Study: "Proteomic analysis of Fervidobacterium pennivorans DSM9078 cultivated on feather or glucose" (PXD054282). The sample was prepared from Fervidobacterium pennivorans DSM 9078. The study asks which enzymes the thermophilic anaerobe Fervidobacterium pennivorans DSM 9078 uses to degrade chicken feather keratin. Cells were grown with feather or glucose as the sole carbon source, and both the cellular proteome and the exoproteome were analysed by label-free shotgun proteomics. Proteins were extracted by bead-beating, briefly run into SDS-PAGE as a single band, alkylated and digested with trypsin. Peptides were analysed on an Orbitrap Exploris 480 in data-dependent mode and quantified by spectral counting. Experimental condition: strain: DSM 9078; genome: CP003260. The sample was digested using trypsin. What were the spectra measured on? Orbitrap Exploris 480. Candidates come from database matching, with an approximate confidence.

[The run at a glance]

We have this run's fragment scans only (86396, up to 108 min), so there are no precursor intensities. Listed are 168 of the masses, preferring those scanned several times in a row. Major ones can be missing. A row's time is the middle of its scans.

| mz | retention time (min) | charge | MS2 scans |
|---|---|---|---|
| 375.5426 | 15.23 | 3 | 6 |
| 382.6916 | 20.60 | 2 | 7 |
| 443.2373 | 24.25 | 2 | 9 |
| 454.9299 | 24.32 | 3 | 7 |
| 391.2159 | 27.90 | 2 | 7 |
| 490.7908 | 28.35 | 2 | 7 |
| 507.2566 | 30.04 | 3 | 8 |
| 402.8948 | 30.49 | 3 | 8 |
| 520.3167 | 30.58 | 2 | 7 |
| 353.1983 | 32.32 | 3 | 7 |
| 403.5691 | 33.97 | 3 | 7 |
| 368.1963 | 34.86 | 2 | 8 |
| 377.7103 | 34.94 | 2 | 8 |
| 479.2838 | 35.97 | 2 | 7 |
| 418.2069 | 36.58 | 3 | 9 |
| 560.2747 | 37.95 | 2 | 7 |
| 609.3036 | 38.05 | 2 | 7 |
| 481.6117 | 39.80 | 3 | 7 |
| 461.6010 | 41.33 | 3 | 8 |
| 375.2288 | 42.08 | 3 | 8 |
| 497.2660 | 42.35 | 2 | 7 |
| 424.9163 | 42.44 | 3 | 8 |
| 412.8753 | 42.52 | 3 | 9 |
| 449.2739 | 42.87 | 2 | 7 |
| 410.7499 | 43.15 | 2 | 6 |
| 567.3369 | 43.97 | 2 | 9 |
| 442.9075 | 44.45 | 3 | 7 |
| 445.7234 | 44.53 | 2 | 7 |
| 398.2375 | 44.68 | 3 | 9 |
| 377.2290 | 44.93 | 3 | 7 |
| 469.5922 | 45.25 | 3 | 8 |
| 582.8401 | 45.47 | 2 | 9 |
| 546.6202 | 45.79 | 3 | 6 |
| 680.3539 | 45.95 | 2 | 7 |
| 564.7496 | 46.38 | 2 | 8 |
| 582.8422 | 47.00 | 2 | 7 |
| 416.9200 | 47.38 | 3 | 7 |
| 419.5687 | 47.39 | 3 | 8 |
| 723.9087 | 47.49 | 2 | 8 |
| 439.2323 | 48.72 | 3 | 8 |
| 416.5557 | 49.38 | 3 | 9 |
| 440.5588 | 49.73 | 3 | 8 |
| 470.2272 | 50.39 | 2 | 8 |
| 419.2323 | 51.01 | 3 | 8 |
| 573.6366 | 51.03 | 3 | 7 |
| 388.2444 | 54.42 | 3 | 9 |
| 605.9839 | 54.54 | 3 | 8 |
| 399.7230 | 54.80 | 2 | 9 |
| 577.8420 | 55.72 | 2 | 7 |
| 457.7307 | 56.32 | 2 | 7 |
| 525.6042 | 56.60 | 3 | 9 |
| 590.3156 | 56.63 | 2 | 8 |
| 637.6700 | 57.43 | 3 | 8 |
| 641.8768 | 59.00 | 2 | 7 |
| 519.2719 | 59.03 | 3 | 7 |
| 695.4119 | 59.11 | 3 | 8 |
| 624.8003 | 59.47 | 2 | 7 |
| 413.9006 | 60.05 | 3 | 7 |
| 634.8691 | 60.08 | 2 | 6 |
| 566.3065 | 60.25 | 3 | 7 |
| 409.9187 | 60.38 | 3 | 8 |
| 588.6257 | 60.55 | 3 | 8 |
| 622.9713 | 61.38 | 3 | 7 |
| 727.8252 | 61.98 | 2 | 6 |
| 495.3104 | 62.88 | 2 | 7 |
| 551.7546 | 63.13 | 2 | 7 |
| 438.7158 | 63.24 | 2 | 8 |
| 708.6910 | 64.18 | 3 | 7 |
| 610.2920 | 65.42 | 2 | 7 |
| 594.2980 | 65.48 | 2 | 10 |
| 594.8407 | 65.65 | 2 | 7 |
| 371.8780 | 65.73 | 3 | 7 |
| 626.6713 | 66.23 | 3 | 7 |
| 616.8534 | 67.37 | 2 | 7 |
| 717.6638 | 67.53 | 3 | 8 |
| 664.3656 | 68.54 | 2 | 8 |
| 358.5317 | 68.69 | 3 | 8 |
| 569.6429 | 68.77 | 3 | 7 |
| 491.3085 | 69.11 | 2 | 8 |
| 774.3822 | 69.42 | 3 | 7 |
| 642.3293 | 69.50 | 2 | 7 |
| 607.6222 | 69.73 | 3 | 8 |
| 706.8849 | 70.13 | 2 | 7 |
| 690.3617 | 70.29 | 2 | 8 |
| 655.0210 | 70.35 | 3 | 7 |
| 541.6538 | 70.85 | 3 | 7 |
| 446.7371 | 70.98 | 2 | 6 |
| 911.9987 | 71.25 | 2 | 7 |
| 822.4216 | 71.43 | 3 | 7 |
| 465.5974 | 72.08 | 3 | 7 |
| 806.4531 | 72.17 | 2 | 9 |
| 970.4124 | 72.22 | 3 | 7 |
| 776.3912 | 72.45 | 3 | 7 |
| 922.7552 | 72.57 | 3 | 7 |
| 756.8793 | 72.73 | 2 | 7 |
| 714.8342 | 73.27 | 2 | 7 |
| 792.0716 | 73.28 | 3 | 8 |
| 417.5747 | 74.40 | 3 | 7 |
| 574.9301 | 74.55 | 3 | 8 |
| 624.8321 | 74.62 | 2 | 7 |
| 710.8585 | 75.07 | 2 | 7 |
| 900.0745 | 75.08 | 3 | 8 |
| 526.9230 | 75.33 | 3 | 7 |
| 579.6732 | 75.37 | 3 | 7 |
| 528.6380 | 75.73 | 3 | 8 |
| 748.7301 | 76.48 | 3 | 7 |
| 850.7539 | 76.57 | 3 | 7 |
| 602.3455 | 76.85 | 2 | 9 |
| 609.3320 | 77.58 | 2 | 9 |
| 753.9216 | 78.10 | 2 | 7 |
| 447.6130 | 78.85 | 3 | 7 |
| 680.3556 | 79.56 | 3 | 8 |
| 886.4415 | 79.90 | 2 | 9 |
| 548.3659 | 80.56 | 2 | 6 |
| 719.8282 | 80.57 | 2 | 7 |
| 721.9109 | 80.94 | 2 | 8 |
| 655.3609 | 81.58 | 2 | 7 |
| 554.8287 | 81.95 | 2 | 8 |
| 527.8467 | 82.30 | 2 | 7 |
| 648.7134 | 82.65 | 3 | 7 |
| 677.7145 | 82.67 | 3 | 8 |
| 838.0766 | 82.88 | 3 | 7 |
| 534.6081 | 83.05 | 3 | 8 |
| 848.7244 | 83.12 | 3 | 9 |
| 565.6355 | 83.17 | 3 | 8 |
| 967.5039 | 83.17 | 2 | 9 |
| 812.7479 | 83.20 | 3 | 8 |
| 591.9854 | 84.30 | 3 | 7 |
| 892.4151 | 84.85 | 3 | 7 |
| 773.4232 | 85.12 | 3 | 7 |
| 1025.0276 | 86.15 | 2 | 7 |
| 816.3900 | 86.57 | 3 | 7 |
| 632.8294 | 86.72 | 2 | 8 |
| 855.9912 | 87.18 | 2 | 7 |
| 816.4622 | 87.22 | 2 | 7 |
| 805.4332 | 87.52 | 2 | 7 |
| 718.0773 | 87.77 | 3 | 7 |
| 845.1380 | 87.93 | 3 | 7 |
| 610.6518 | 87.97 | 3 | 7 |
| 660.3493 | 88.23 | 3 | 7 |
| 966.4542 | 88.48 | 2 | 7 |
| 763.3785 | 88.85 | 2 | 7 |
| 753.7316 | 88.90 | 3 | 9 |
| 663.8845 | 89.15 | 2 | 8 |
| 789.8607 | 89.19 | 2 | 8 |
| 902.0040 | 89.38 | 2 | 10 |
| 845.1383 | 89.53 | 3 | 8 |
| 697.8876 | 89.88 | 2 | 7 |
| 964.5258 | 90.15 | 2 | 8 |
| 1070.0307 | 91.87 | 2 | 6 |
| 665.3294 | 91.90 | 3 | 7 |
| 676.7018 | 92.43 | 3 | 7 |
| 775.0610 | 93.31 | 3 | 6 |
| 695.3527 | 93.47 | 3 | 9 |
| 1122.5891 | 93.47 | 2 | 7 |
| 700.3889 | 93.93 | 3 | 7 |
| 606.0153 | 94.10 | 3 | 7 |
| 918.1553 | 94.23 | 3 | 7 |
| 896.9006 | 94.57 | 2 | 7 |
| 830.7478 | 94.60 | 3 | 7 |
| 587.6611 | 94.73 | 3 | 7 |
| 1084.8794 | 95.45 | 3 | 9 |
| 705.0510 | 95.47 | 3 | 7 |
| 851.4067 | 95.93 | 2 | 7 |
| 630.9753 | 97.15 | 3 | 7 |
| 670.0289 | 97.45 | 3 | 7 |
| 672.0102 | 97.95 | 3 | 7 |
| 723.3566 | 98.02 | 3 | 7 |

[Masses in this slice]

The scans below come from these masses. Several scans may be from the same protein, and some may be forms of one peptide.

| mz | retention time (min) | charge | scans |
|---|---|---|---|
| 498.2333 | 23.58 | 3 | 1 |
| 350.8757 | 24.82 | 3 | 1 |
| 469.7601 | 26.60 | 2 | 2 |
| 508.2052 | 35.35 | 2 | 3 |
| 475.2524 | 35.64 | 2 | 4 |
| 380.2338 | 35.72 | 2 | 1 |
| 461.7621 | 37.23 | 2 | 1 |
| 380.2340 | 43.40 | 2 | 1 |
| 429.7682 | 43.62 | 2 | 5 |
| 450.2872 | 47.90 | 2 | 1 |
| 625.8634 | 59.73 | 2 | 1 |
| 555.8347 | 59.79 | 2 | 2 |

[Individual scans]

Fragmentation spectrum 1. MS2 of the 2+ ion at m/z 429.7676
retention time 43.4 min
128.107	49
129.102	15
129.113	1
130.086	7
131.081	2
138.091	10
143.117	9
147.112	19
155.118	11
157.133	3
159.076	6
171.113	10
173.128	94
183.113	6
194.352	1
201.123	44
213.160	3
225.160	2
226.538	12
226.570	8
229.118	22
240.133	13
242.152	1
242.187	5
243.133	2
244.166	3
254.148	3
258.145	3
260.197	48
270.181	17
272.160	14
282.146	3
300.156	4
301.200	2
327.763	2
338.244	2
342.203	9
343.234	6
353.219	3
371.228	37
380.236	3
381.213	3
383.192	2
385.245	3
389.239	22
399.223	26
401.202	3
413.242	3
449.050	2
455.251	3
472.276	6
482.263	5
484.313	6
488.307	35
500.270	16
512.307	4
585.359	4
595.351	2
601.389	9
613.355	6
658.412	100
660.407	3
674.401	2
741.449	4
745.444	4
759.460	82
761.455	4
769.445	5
Rank 1: VTGIVELK, probability 99%
Assigned peaks:
y1-H2O: 129.10
y1-NH3: 130.09
internal TG-CO: 131.08
internal GI-CO: 143.12
y1: 147.11
internal TG: 159.08
internal GI: 171.11
a2: 173.13
b2-H2O: 183.11
b2: 201.12
internal IV: 213.16
internal VE: 229.12
b3-H2O: 240.13
y2-H2O: 242.19
internal EL: 243.13
internal TGI-H2O: 254.15
b3: 258.15
y2: 260.20
internal GIV: 270.18
internal TGI: 272.16
y5^2: 301.20
internal IVE: 342.20
a4: 343.23
b4-H2O: 353.22
b4: 371.23
y7^2: 380.24
y3: 389.24
internal GIVE: 399.22
y4: 488.31
y5: 601.39
y6: 658.41
y7-H2O: 741.45
y7: 759.46

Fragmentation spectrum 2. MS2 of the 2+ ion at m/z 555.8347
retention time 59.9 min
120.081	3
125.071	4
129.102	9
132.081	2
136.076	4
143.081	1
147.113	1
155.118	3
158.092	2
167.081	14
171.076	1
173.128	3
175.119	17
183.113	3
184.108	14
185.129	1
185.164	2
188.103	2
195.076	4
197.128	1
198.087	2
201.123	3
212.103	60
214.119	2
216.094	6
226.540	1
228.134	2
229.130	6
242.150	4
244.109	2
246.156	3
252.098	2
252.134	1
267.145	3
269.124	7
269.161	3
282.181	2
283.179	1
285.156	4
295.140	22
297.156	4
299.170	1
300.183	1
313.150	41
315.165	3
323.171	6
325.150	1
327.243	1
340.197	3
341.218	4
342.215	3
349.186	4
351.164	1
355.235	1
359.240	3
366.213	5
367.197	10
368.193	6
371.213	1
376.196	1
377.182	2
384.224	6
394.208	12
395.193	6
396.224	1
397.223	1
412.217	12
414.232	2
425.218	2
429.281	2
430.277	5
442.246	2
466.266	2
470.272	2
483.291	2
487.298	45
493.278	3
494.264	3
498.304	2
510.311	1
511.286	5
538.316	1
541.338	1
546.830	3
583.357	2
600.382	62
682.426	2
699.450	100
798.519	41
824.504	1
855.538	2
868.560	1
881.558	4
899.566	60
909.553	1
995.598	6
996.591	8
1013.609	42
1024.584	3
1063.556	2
Rank 1: PNTVVLGAIAR, probability 99%
Assigned peaks:
y1-NH3: 158.09
internal TV-CO: 173.13
y1: 175.12
internal TV-H2O: 183.11
a2: 184.11
internal AI: 185.13
b2-NH3: 195.08
internal TV: 201.12
b2: 212.10
y2-NH3: 229.13
internal LGA: 242.15
y2: 246.16
a3: 285.16
b3-H2O: 295.14
internal NTV-H2O: 297.16
b3: 313.15
internal NTV: 315.17
internal VLGA: 341.22
y3-NH3: 342.22
internal LGAI: 355.24
y3: 359.24
a4: 384.22
b4-H2O: 394.21
b4-NH3: 395.19
b4: 412.22
internal NTVV: 414.23
y4: 430.28
y5-NH3: 470.27
a5: 483.29
y5: 487.30
b5-H2O: 493.28
b5-NH3: 494.26
y10-H2O^2: 498.30
b5: 511.29
p-H2O^2: 546.83
y6-NH3: 583.36
y6: 600.38
y7-NH3: 682.43
y7: 699.45
y8: 798.52
y9-H2O: 881.56
y9: 899.57
y10-H2O: 995.60
y10-NH3: 996.59
y10: 1013.61

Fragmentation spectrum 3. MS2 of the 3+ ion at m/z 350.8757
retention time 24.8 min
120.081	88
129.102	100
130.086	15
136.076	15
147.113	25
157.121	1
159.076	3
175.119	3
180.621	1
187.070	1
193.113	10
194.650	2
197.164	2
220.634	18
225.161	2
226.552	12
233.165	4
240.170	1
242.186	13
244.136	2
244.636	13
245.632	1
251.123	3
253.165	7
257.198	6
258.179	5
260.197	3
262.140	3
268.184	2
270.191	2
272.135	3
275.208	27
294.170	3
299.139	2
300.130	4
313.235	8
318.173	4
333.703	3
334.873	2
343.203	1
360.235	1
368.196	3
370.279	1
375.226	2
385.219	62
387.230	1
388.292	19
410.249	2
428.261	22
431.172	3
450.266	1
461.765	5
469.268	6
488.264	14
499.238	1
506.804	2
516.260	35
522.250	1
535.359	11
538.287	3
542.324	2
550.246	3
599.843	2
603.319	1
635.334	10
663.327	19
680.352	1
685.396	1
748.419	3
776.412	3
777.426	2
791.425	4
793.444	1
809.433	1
Rank 1: IRDMFLKK, probability 99%
Assigned peaks:
Imm-F: 120.08
y1-H2O: 129.10
y1-NH3: 130.09
y1: 147.11
b3^2: 193.11
y3^2: 194.65
internal LK: 242.19
b2-NH3: 253.17
y2-H2O: 257.20
y2-NH3: 258.18
y4^2: 268.18
b2: 270.19
internal RD: 272.14
y2: 275.21
y5^2: 333.70
b3-NH3: 368.20
y3-H2O: 370.28
b3: 385.22
y3: 388.29
y7^2: 469.27
a4: 488.26
b4-NH3: 499.24
b4: 516.26
y4: 535.36
internal RDMF: 550.25
a5: 635.33
b5: 663.33
a6: 748.42
b6: 776.41

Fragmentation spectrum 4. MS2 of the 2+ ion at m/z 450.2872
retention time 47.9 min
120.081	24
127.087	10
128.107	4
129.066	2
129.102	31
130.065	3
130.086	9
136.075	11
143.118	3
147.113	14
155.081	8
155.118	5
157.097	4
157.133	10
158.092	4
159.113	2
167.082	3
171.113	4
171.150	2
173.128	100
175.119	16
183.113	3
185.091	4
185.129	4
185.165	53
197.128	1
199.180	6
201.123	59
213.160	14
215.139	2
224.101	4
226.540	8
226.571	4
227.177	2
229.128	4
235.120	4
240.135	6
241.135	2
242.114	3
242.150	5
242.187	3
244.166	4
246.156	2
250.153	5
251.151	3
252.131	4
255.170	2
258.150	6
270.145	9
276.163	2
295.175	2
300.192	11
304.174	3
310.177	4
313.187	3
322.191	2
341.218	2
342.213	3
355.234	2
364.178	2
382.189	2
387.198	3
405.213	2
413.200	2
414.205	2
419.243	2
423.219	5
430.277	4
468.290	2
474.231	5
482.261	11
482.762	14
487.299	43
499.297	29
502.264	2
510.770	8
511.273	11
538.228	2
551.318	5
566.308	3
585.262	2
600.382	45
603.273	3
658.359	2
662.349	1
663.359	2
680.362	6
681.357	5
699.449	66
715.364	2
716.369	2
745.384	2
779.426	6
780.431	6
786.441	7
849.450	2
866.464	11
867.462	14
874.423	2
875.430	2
Against scan 2, this peptide measures about 211.10 Da lighter. Shared peaks include scan 2's y1, y2, y4, y5, y6 and y7. Moved by the same mass: that scan's b4 to 201.12 (b2 here), b5 to 300.19 (b3 here).
Rank 1: TVVLGAIAR, probability 99%
Assigned peaks:
internal GA: 129.07
internal LG-CO: 143.12
internal AI-CO: 157.13
y1-NH3: 158.09
internal LG: 171.11
a2: 173.13
y1: 175.12
b2-H2O: 183.11
internal AI: 185.13
internal VL-CO: 185.17
b2: 201.12
internal VL: 213.16
y2-NH3: 229.13
internal LGA: 242.15
y2: 246.16
b3: 300.19
internal GAIA: 313.19
internal VLGA: 341.22
y3-NH3: 342.21
internal LGAI: 355.23
y4: 430.28
y5: 487.30
y6: 600.38
y7: 699.45

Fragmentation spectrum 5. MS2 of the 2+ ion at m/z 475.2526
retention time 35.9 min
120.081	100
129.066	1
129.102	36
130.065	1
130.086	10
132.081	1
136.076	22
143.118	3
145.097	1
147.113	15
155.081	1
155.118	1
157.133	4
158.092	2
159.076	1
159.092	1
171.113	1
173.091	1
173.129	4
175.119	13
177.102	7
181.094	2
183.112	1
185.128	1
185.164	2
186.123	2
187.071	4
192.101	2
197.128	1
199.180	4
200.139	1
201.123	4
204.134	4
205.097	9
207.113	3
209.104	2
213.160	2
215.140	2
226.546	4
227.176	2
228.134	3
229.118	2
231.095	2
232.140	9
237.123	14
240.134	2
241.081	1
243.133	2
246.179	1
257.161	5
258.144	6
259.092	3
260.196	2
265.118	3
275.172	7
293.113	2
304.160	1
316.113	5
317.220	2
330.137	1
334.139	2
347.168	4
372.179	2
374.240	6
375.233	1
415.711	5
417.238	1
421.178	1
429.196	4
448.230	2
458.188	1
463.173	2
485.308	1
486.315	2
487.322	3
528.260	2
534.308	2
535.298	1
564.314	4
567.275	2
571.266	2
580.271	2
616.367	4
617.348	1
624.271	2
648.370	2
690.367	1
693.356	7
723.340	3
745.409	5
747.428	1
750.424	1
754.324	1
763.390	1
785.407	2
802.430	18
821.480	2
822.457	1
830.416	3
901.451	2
Rank 1: FGEEIVQK, probability 99%
Assigned peaks:
Imm-F: 120.08
y1-H2O: 129.10
y1-NH3: 130.09
y1: 147.11
internal GE-CO: 159.08
a2: 177.10
internal IV-CO: 185.16
internal GE: 187.07
internal VQ-CO: 200.14
b2: 205.10
internal IV: 213.16
internal EI-CO: 215.14
internal VQ: 228.13
internal EE-CO: 231.10
internal EE-H2O: 241.08
internal EI: 243.13
y2-H2O: 257.16
y2-NH3: 258.14
internal EE: 259.09
y2: 275.17
internal GEE: 316.11
b3: 334.14
internal EEI: 372.18
y3: 374.24
internal GEEI: 429.20
y4: 487.32
y5: 616.37
y6: 745.41
y7-NH3: 785.41
y7: 802.43

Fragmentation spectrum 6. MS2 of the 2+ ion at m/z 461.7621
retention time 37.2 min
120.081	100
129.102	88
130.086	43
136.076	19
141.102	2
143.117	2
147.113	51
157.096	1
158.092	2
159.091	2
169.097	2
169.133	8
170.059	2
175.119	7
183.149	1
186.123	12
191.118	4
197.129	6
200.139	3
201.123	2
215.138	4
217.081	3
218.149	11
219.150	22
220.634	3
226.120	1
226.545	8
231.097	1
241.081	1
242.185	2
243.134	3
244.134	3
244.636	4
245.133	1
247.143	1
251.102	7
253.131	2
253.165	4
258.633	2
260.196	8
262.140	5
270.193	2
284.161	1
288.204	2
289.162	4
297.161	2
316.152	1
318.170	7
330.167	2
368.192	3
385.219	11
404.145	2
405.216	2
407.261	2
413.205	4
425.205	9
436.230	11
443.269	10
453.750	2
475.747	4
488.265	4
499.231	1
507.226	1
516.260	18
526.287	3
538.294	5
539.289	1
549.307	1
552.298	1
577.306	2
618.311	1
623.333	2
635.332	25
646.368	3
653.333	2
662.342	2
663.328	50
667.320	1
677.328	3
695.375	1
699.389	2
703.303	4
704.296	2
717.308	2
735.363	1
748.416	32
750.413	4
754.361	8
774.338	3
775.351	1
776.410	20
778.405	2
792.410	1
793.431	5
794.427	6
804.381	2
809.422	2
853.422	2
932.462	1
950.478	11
Relative to scan 3, the neutral mass is about 128.10 Da lighter. The peaks in common include scan 3's b2, b3, b4, b5, b6 and y1. Moved by the same mass, divided by the ion's charge: that scan's y3 to 260.20 (y2 here), y4 to 407.26 (y3 here), y7^2 to 405.22 (y6^2 here).
Rank 1: IRDMFLK, probability 99%
Assigned peaks:
Imm-F: 120.08
y1-H2O: 129.10
y1-NH3: 130.09
y1: 147.11
y2-H2O: 242.19
b2-NH3: 253.17
b4^2: 258.63
y2: 260.20
b2: 270.19
b3-NH3: 368.19
b3: 385.22
y6^2: 405.22
y3: 407.26
a4: 488.27
b4-NH3: 499.23
internal DMFL: 507.23
b4: 516.26
a5: 635.33
y5: 653.33
b5: 663.33
a6: 748.42
b6: 776.41
y6-NH3: 792.41

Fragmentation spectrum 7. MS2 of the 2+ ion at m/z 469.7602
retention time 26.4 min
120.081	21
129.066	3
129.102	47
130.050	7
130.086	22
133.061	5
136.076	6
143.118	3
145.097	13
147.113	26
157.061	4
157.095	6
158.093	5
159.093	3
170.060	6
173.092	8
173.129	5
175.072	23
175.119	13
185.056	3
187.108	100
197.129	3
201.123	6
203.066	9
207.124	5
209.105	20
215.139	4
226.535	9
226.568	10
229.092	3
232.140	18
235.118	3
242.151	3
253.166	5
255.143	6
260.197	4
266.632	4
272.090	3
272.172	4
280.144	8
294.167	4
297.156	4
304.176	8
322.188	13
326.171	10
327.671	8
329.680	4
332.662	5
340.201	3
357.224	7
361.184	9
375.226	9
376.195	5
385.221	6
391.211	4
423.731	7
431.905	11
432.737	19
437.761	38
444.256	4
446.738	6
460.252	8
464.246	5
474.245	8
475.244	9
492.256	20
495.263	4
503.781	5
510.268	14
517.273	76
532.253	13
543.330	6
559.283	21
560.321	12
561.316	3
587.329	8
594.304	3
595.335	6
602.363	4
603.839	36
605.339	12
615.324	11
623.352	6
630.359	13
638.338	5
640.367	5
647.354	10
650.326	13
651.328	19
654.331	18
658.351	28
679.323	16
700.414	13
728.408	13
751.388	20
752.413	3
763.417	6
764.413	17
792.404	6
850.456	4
Against scan 6, this peptide measures about 16.00 Da heavier. Recurring here: scan 6's b3, y1 and y2. Shifted by that mass, divided by the ion's charge: that scan's b4 to 532.25, b4^2 to 266.63, b5 to 679.32, b6 to 792.40.
Rank 1: IRDM[Oxidation]FLK, probability 90%
Assigned peaks:
Imm-F: 120.08
y1-H2O: 129.10
y1-NH3: 130.09
y1: 147.11
b2-NH3: 253.17
y2: 260.20
b4^2: 266.63
a3: 357.22
b3: 385.22
p-CH4SO^2: 437.76
b4: 532.25
b5-CH4SO: 615.32
y5-H2O: 651.33
b5: 679.32
b6-CH4SO: 728.41
a6: 764.41
b6: 792.40
Likely also present: DSSLRVPHGVEGR, charge 3, m/z 470.25; its peaks: y1 175.12, b2 203.07, y2 232.14, y3 361.18, y4 460.25, y5 517.27, b5 559.28, y6 654.33, b6 658.35, y7 751.39, y8 850.46

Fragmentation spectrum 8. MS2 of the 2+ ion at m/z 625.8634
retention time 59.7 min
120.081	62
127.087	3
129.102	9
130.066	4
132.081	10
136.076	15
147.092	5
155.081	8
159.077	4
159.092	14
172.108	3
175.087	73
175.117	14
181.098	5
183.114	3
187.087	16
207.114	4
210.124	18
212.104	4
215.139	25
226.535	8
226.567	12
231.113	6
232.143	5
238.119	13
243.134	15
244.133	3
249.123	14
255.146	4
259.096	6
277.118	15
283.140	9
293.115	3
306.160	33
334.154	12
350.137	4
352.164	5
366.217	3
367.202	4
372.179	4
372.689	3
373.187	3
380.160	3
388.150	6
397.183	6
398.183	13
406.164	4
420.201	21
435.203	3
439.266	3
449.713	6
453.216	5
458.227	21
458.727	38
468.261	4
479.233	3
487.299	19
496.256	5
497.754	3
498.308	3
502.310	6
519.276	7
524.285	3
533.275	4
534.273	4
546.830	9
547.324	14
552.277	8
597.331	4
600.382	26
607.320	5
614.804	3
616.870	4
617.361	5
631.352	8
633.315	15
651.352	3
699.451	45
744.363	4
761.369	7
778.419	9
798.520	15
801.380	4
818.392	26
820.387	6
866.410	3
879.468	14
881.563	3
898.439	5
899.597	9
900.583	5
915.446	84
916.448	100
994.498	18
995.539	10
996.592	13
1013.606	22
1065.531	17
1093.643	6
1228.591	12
Relative to scan 2, the neutral mass is about 140.06 Da heavier. The peaks in common include scan 2's y1, y5, y6, y7, y8 and y10. Moved by the same mass: that scan's b2 to 352.16 (b4 here), b4 to 552.28 (b6 here), b5 to 651.35 (b7 here).
Rank 1: GT[Dehydrated]PNTVVLGAIAR, probability 65% or GTPNT[Dehydrated]VVLGAIAR, probability 15%
Positional isomers that this scan does not fully resolve.
Assigned peaks under the best match:
y1: 175.12
a3: 210.12
b3: 238.12
b4-H2O: 334.15
b4: 352.16
b5-H2O: 435.20
y5: 487.30
y10-H2O^2: 498.31
a6: 524.29
y11-H2O^2: 546.83
y11-NH3^2: 547.32
b6: 552.28
y6: 600.38
b7: 651.35
y7: 699.45
y8: 798.52
y9-H2O: 881.56
y10-NH3: 996.59
y10: 1013.61
y11-NH3: 1093.64

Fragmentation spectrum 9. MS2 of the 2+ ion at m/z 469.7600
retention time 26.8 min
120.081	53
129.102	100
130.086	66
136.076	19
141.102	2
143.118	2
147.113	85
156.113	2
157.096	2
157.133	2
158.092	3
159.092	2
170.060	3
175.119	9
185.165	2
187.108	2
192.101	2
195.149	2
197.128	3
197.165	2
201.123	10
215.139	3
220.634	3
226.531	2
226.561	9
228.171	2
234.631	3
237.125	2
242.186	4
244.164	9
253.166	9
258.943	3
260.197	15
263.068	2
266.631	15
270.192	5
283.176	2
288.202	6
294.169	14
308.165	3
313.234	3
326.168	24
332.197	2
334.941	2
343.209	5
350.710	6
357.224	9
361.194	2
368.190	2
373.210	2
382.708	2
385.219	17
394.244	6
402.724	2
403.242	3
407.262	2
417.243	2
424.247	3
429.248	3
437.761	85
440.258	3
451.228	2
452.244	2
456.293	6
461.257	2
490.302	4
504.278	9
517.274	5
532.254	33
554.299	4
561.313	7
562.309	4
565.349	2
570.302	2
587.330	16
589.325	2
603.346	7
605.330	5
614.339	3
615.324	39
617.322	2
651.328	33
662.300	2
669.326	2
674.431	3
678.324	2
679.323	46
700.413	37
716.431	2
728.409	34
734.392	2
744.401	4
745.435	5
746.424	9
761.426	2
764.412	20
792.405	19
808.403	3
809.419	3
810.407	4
Same precursor as scan 7 and at about the same time. Shared peaks include scan 7's b3, b4, b4^2, b5, b6, y1 and y2.
Rank 1: IRDM[Oxidation]FLK, probability 99%
Assigned peaks:
Imm-F: 120.08
y1-H2O: 129.10
y1-NH3: 130.09
y1: 147.11
y2-H2O: 242.19
b2-NH3: 253.17
y2: 260.20
internal DM[Oxidation]: 263.07
b4^2: 266.63
b2: 270.19
a3: 357.22
b3-NH3: 368.19
b3: 385.22
y3: 407.26
p-CH4SO^2: 437.76
y4-CH4SO: 490.30
b4: 532.25
y4: 554.30
y5-CH4SO: 605.33
b5-CH4SO: 615.32
a5: 651.33
b5-NH3: 662.30
y5: 669.33
b5: 679.32
b6-CH4SO: 728.41
y6-CH4SO: 761.43
a6: 764.41
b6: 792.41
y6-NH3: 808.40

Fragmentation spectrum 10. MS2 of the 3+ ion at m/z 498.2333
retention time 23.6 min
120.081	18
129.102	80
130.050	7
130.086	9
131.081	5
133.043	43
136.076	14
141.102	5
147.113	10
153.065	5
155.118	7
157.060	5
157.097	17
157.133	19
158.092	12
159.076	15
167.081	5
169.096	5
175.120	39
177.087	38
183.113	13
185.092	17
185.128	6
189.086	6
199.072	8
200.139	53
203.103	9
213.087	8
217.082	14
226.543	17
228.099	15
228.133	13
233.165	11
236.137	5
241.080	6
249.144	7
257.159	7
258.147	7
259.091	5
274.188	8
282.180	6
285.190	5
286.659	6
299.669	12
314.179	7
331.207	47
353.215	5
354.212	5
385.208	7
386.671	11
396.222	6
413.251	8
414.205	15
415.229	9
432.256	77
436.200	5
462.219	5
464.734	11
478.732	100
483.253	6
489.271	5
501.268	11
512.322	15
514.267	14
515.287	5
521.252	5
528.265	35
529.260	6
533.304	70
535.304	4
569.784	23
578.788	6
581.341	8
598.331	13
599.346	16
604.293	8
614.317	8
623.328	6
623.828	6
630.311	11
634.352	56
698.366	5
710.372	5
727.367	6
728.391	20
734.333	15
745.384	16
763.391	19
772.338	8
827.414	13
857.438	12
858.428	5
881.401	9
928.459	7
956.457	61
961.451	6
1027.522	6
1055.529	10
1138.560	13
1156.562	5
Rank 1: ALHRGYEEVTC[Carbamidomethyl]SA, probability 99%
Assigned peaks:
Imm-C(cam): 133.04
Imm-Y: 136.08
a2: 157.13
y2-H2O: 159.08
y2: 177.09
b2: 185.13
b7^2: 414.21
b8^2: 478.73
b9^2: 528.27
b5: 535.30
b10-H2O^2: 569.78
b10^2: 578.79
b6: 698.37
b7: 827.41
a8: 928.46
b8: 956.46
a9: 1027.52
b9: 1055.53
b10-H2O: 1138.56
b10: 1156.56

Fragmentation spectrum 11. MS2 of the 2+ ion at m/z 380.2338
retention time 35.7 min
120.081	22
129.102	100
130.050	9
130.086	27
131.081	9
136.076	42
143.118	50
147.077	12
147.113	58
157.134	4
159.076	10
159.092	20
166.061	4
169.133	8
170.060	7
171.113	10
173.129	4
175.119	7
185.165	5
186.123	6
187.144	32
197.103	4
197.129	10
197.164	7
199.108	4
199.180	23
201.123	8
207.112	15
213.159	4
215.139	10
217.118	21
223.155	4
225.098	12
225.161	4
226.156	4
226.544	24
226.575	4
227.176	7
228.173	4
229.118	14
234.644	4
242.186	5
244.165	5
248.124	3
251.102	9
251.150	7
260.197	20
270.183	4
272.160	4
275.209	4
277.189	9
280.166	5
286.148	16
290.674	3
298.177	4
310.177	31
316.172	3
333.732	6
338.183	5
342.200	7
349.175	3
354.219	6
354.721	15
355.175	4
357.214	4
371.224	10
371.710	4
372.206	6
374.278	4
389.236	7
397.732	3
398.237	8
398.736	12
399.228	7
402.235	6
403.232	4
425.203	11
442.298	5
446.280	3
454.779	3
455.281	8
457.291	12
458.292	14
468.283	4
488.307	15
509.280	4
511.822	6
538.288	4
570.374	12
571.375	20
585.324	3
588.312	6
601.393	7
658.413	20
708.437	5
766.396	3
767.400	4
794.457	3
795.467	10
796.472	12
Against scan 1, this peptide measures about 99.07 Da lighter. Shared peaks include scan 1's y1, y2, y3, y4, y5 and y6. Moved by the same mass: that scan's b3 to 159.08 (b2 here), b4 to 272.16 (b3 here).
Rank 1: TGIVELK, probability 99%
Assigned peaks:
y1-H2O: 129.10
y1-NH3: 130.09
a2: 131.08
y1: 147.11
b2: 159.08
y2-H2O: 242.19
a3: 244.17
y2: 260.20
b3: 272.16
b4: 371.22
y3: 389.24
y4: 488.31
y5: 601.39
y6: 658.41

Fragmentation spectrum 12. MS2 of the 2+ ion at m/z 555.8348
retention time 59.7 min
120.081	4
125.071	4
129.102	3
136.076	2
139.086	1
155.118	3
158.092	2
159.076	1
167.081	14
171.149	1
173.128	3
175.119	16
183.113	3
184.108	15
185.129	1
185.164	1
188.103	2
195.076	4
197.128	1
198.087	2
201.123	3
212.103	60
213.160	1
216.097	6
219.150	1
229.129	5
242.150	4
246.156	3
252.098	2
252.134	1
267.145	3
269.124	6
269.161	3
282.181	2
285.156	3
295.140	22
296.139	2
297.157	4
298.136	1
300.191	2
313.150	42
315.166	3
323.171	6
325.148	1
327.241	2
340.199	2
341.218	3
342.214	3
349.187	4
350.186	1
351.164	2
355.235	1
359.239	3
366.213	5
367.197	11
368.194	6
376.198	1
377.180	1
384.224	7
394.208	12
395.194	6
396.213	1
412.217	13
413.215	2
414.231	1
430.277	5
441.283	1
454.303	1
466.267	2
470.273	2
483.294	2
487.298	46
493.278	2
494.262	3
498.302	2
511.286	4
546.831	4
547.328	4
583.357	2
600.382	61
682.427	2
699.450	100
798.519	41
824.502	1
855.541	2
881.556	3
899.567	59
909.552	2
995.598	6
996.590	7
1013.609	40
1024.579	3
The same precursor as scan 2 and at about the same time. Shared peaks include that scan's y3, y4, y5, y6, y7, y8, y9 and y10.
Rank 1: PNTVVLGAIAR, probability 99%
Assigned peaks:
y1-NH3: 158.09
internal TV-CO: 173.13
y1: 175.12
internal TV-H2O: 183.11
a2: 184.11
internal AI: 185.13
internal VL-CO: 185.16
internal NT-CO: 188.10
b2-NH3: 195.08
internal NT-H2O: 198.09
internal TV: 201.12
b2: 212.10
internal VL: 213.16
internal NT: 216.10
y2-NH3: 229.13
internal LGA: 242.15
y2: 246.16
internal TVV-H2O: 282.18
a3: 285.16
b3-H2O: 295.14
internal NTV-H2O: 297.16
internal TVV: 300.19
b3: 313.15
internal NTV: 315.17
internal VLGA: 341.22
y3-NH3: 342.21
internal LGAI: 355.24
y3: 359.24
a4: 384.22
b4-H2O: 394.21
b4-NH3: 395.19
b4: 412.22
internal NTVV: 414.23
y4: 430.28
y9-H2O^2: 441.28
y5-NH3: 470.27
a5: 483.29
y5: 487.30
b5-H2O: 493.28
b5-NH3: 494.26
y10-H2O^2: 498.30
b5: 511.29
p-H2O^2: 546.83
p-H2O^2 isotope: 547.33
y6-NH3: 583.36
y6: 600.38
y7-NH3: 682.43
y7: 699.45
y8: 798.52
y9-H2O: 881.56
y9: 899.57
y10-H2O: 995.60
y10-NH3: 996.59
y10: 1013.61

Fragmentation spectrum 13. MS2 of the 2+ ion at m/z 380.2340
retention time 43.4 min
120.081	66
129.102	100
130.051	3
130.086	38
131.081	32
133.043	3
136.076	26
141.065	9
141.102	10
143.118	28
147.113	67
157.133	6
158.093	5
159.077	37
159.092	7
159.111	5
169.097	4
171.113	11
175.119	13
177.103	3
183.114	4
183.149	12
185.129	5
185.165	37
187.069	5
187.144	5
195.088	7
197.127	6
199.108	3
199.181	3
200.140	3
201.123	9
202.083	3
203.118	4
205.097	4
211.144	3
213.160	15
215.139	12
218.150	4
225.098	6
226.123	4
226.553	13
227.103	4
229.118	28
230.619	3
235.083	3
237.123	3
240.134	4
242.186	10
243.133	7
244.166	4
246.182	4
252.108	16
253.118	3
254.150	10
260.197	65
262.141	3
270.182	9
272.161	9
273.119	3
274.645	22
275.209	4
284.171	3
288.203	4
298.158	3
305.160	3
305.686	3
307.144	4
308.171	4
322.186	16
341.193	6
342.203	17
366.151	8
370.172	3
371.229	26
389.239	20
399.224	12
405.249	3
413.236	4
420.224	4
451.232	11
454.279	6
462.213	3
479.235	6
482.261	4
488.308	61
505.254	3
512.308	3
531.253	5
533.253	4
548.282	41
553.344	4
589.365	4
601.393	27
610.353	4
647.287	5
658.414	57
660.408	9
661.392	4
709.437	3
The same precursor as scan 11, but 8 min later. Shared peaks include that scan's b3, b4, y1, y2, y3, y4, y5 and y6.
Rank 1: TGIVELK, probability 99%
Assigned peaks:
y1-H2O: 129.10
y1-NH3: 130.09
a2: 131.08
b2-H2O: 141.07
y1: 147.11
b2: 159.08
y2-H2O: 242.19
a3: 244.17
b3-H2O: 254.15
y2: 260.20
internal GIV: 270.18
b3: 272.16
internal IVE: 342.20
b4: 371.23
y3: 389.24
internal GIVE: 399.22
b5-H2O: 482.26
y4: 488.31
y5: 601.39
y6: 658.41

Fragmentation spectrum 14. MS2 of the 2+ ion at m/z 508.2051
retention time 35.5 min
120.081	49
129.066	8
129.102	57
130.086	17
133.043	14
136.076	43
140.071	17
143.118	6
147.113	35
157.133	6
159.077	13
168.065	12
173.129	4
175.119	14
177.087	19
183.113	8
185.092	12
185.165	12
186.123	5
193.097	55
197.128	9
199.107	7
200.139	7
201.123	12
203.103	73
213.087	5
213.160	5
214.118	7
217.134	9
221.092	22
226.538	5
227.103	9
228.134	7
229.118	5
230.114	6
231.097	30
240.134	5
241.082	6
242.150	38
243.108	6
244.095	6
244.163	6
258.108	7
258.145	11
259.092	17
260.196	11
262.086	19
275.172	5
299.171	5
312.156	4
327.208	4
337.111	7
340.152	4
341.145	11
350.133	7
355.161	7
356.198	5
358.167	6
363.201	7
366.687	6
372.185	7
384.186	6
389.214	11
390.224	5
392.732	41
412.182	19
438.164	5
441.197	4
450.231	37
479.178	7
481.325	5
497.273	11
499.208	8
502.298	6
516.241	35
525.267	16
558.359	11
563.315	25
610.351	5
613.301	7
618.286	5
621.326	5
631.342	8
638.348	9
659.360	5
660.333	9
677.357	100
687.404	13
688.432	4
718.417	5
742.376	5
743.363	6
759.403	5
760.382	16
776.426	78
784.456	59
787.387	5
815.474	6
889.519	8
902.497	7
Compared with scan 10, this peptide measures about 477.28 Da lighter. The peaks in common include that scan's y2. Moved by the same mass: scan 10's b7 to 350.13 (b3 here), b8 to 479.18 (b4 here).
Rank 1: GYEEVTC[Carbamidomethyl]SA, probability 90%
Assigned peaks:
Imm-C(cam): 133.04
Imm-Y: 136.08
y2-H2O: 159.08
y2: 177.09
a2: 193.10
b2: 221.09
b3: 350.13
y4: 438.16
b4: 479.18
Likely also present: SGKENPFEEINQK, charge 3, m/z 507.25; its peaks: y1 147.11, y2 275.17, y3 389.21, y4 502.30, b5 516.24, y5 631.34, y6 760.38

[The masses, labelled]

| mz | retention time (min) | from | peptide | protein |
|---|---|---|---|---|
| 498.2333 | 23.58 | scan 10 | ALHRGYEEVTC[Carbamidomethyl]SA | 2-oxoacid:acceptor oxidoreductase, gamma subunit, pyruvate/2-ketoisovalerate family (H9UCP8) |
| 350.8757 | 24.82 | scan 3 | IRDMFLKK | 2-oxoacid:acceptor oxidoreductase, gamma subunit, pyruvate/2-ketoisovalerate family (H9UCP8) |
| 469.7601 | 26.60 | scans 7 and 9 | IRDM[Oxidation]FLK | 2-oxoacid:acceptor oxidoreductase, gamma subunit, pyruvate/2-ketoisovalerate family (H9UCP8) |
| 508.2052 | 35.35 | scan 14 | GYEEVTC[Carbamidomethyl]SA | 2-oxoacid:acceptor oxidoreductase, gamma subunit, pyruvate/2-ketoisovalerate family (H9UCP8) |
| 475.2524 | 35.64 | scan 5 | FGEEIVQK | 2-oxoacid:acceptor oxidoreductase, gamma subunit, pyruvate/2-ketoisovalerate family (H9UCP8) |
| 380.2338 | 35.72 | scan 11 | TGIVELK | 2-oxoacid:acceptor oxidoreductase, gamma subunit, pyruvate/2-ketoisovalerate family (H9UCP8) |
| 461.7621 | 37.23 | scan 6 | IRDMFLK | 2-oxoacid:acceptor oxidoreductase, gamma subunit, pyruvate/2-ketoisovalerate family (H9UCP8) |
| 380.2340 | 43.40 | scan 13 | TGIVELK | 2-oxoacid:acceptor oxidoreductase, gamma subunit, pyruvate/2-ketoisovalerate family (H9UCP8) |
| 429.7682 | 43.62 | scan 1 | VTGIVELK | 2-oxoacid:acceptor oxidoreductase, gamma subunit, pyruvate/2-ketoisovalerate family (H9UCP8) |
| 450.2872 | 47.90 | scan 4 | TVVLGAIAR | 2-oxoacid:acceptor oxidoreductase, gamma subunit, pyruvate/2-ketoisovalerate family (H9UCP8) |
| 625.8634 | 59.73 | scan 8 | GT[Dehydrated]PNTVVLGAIAR (uncertain) | 2-oxoacid:acceptor oxidoreductase, gamma subunit, pyruvate/2-ketoisovalerate family (H9UCP8), if the peptide is right |
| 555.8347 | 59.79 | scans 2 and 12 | PNTVVLGAIAR | 2-oxoacid:acceptor oxidoreductase, gamma subunit, pyruvate/2-ketoisovalerate family (H9UCP8) |

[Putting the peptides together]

- Scans 1, 2, 3, 4, 5, 6, 7, 9, 10, 11, 12, 13 and 14: 9 peptides of 2-oxoacid:acceptor oxidoreductase, gamma subunit, pyruvate/2-ketoisovalerate family (Ferpe_1203, H9UCP8). These scans cover residues 136-154, 160-175 and 179-191 of its 191 residues. Scan 8 may belong here too.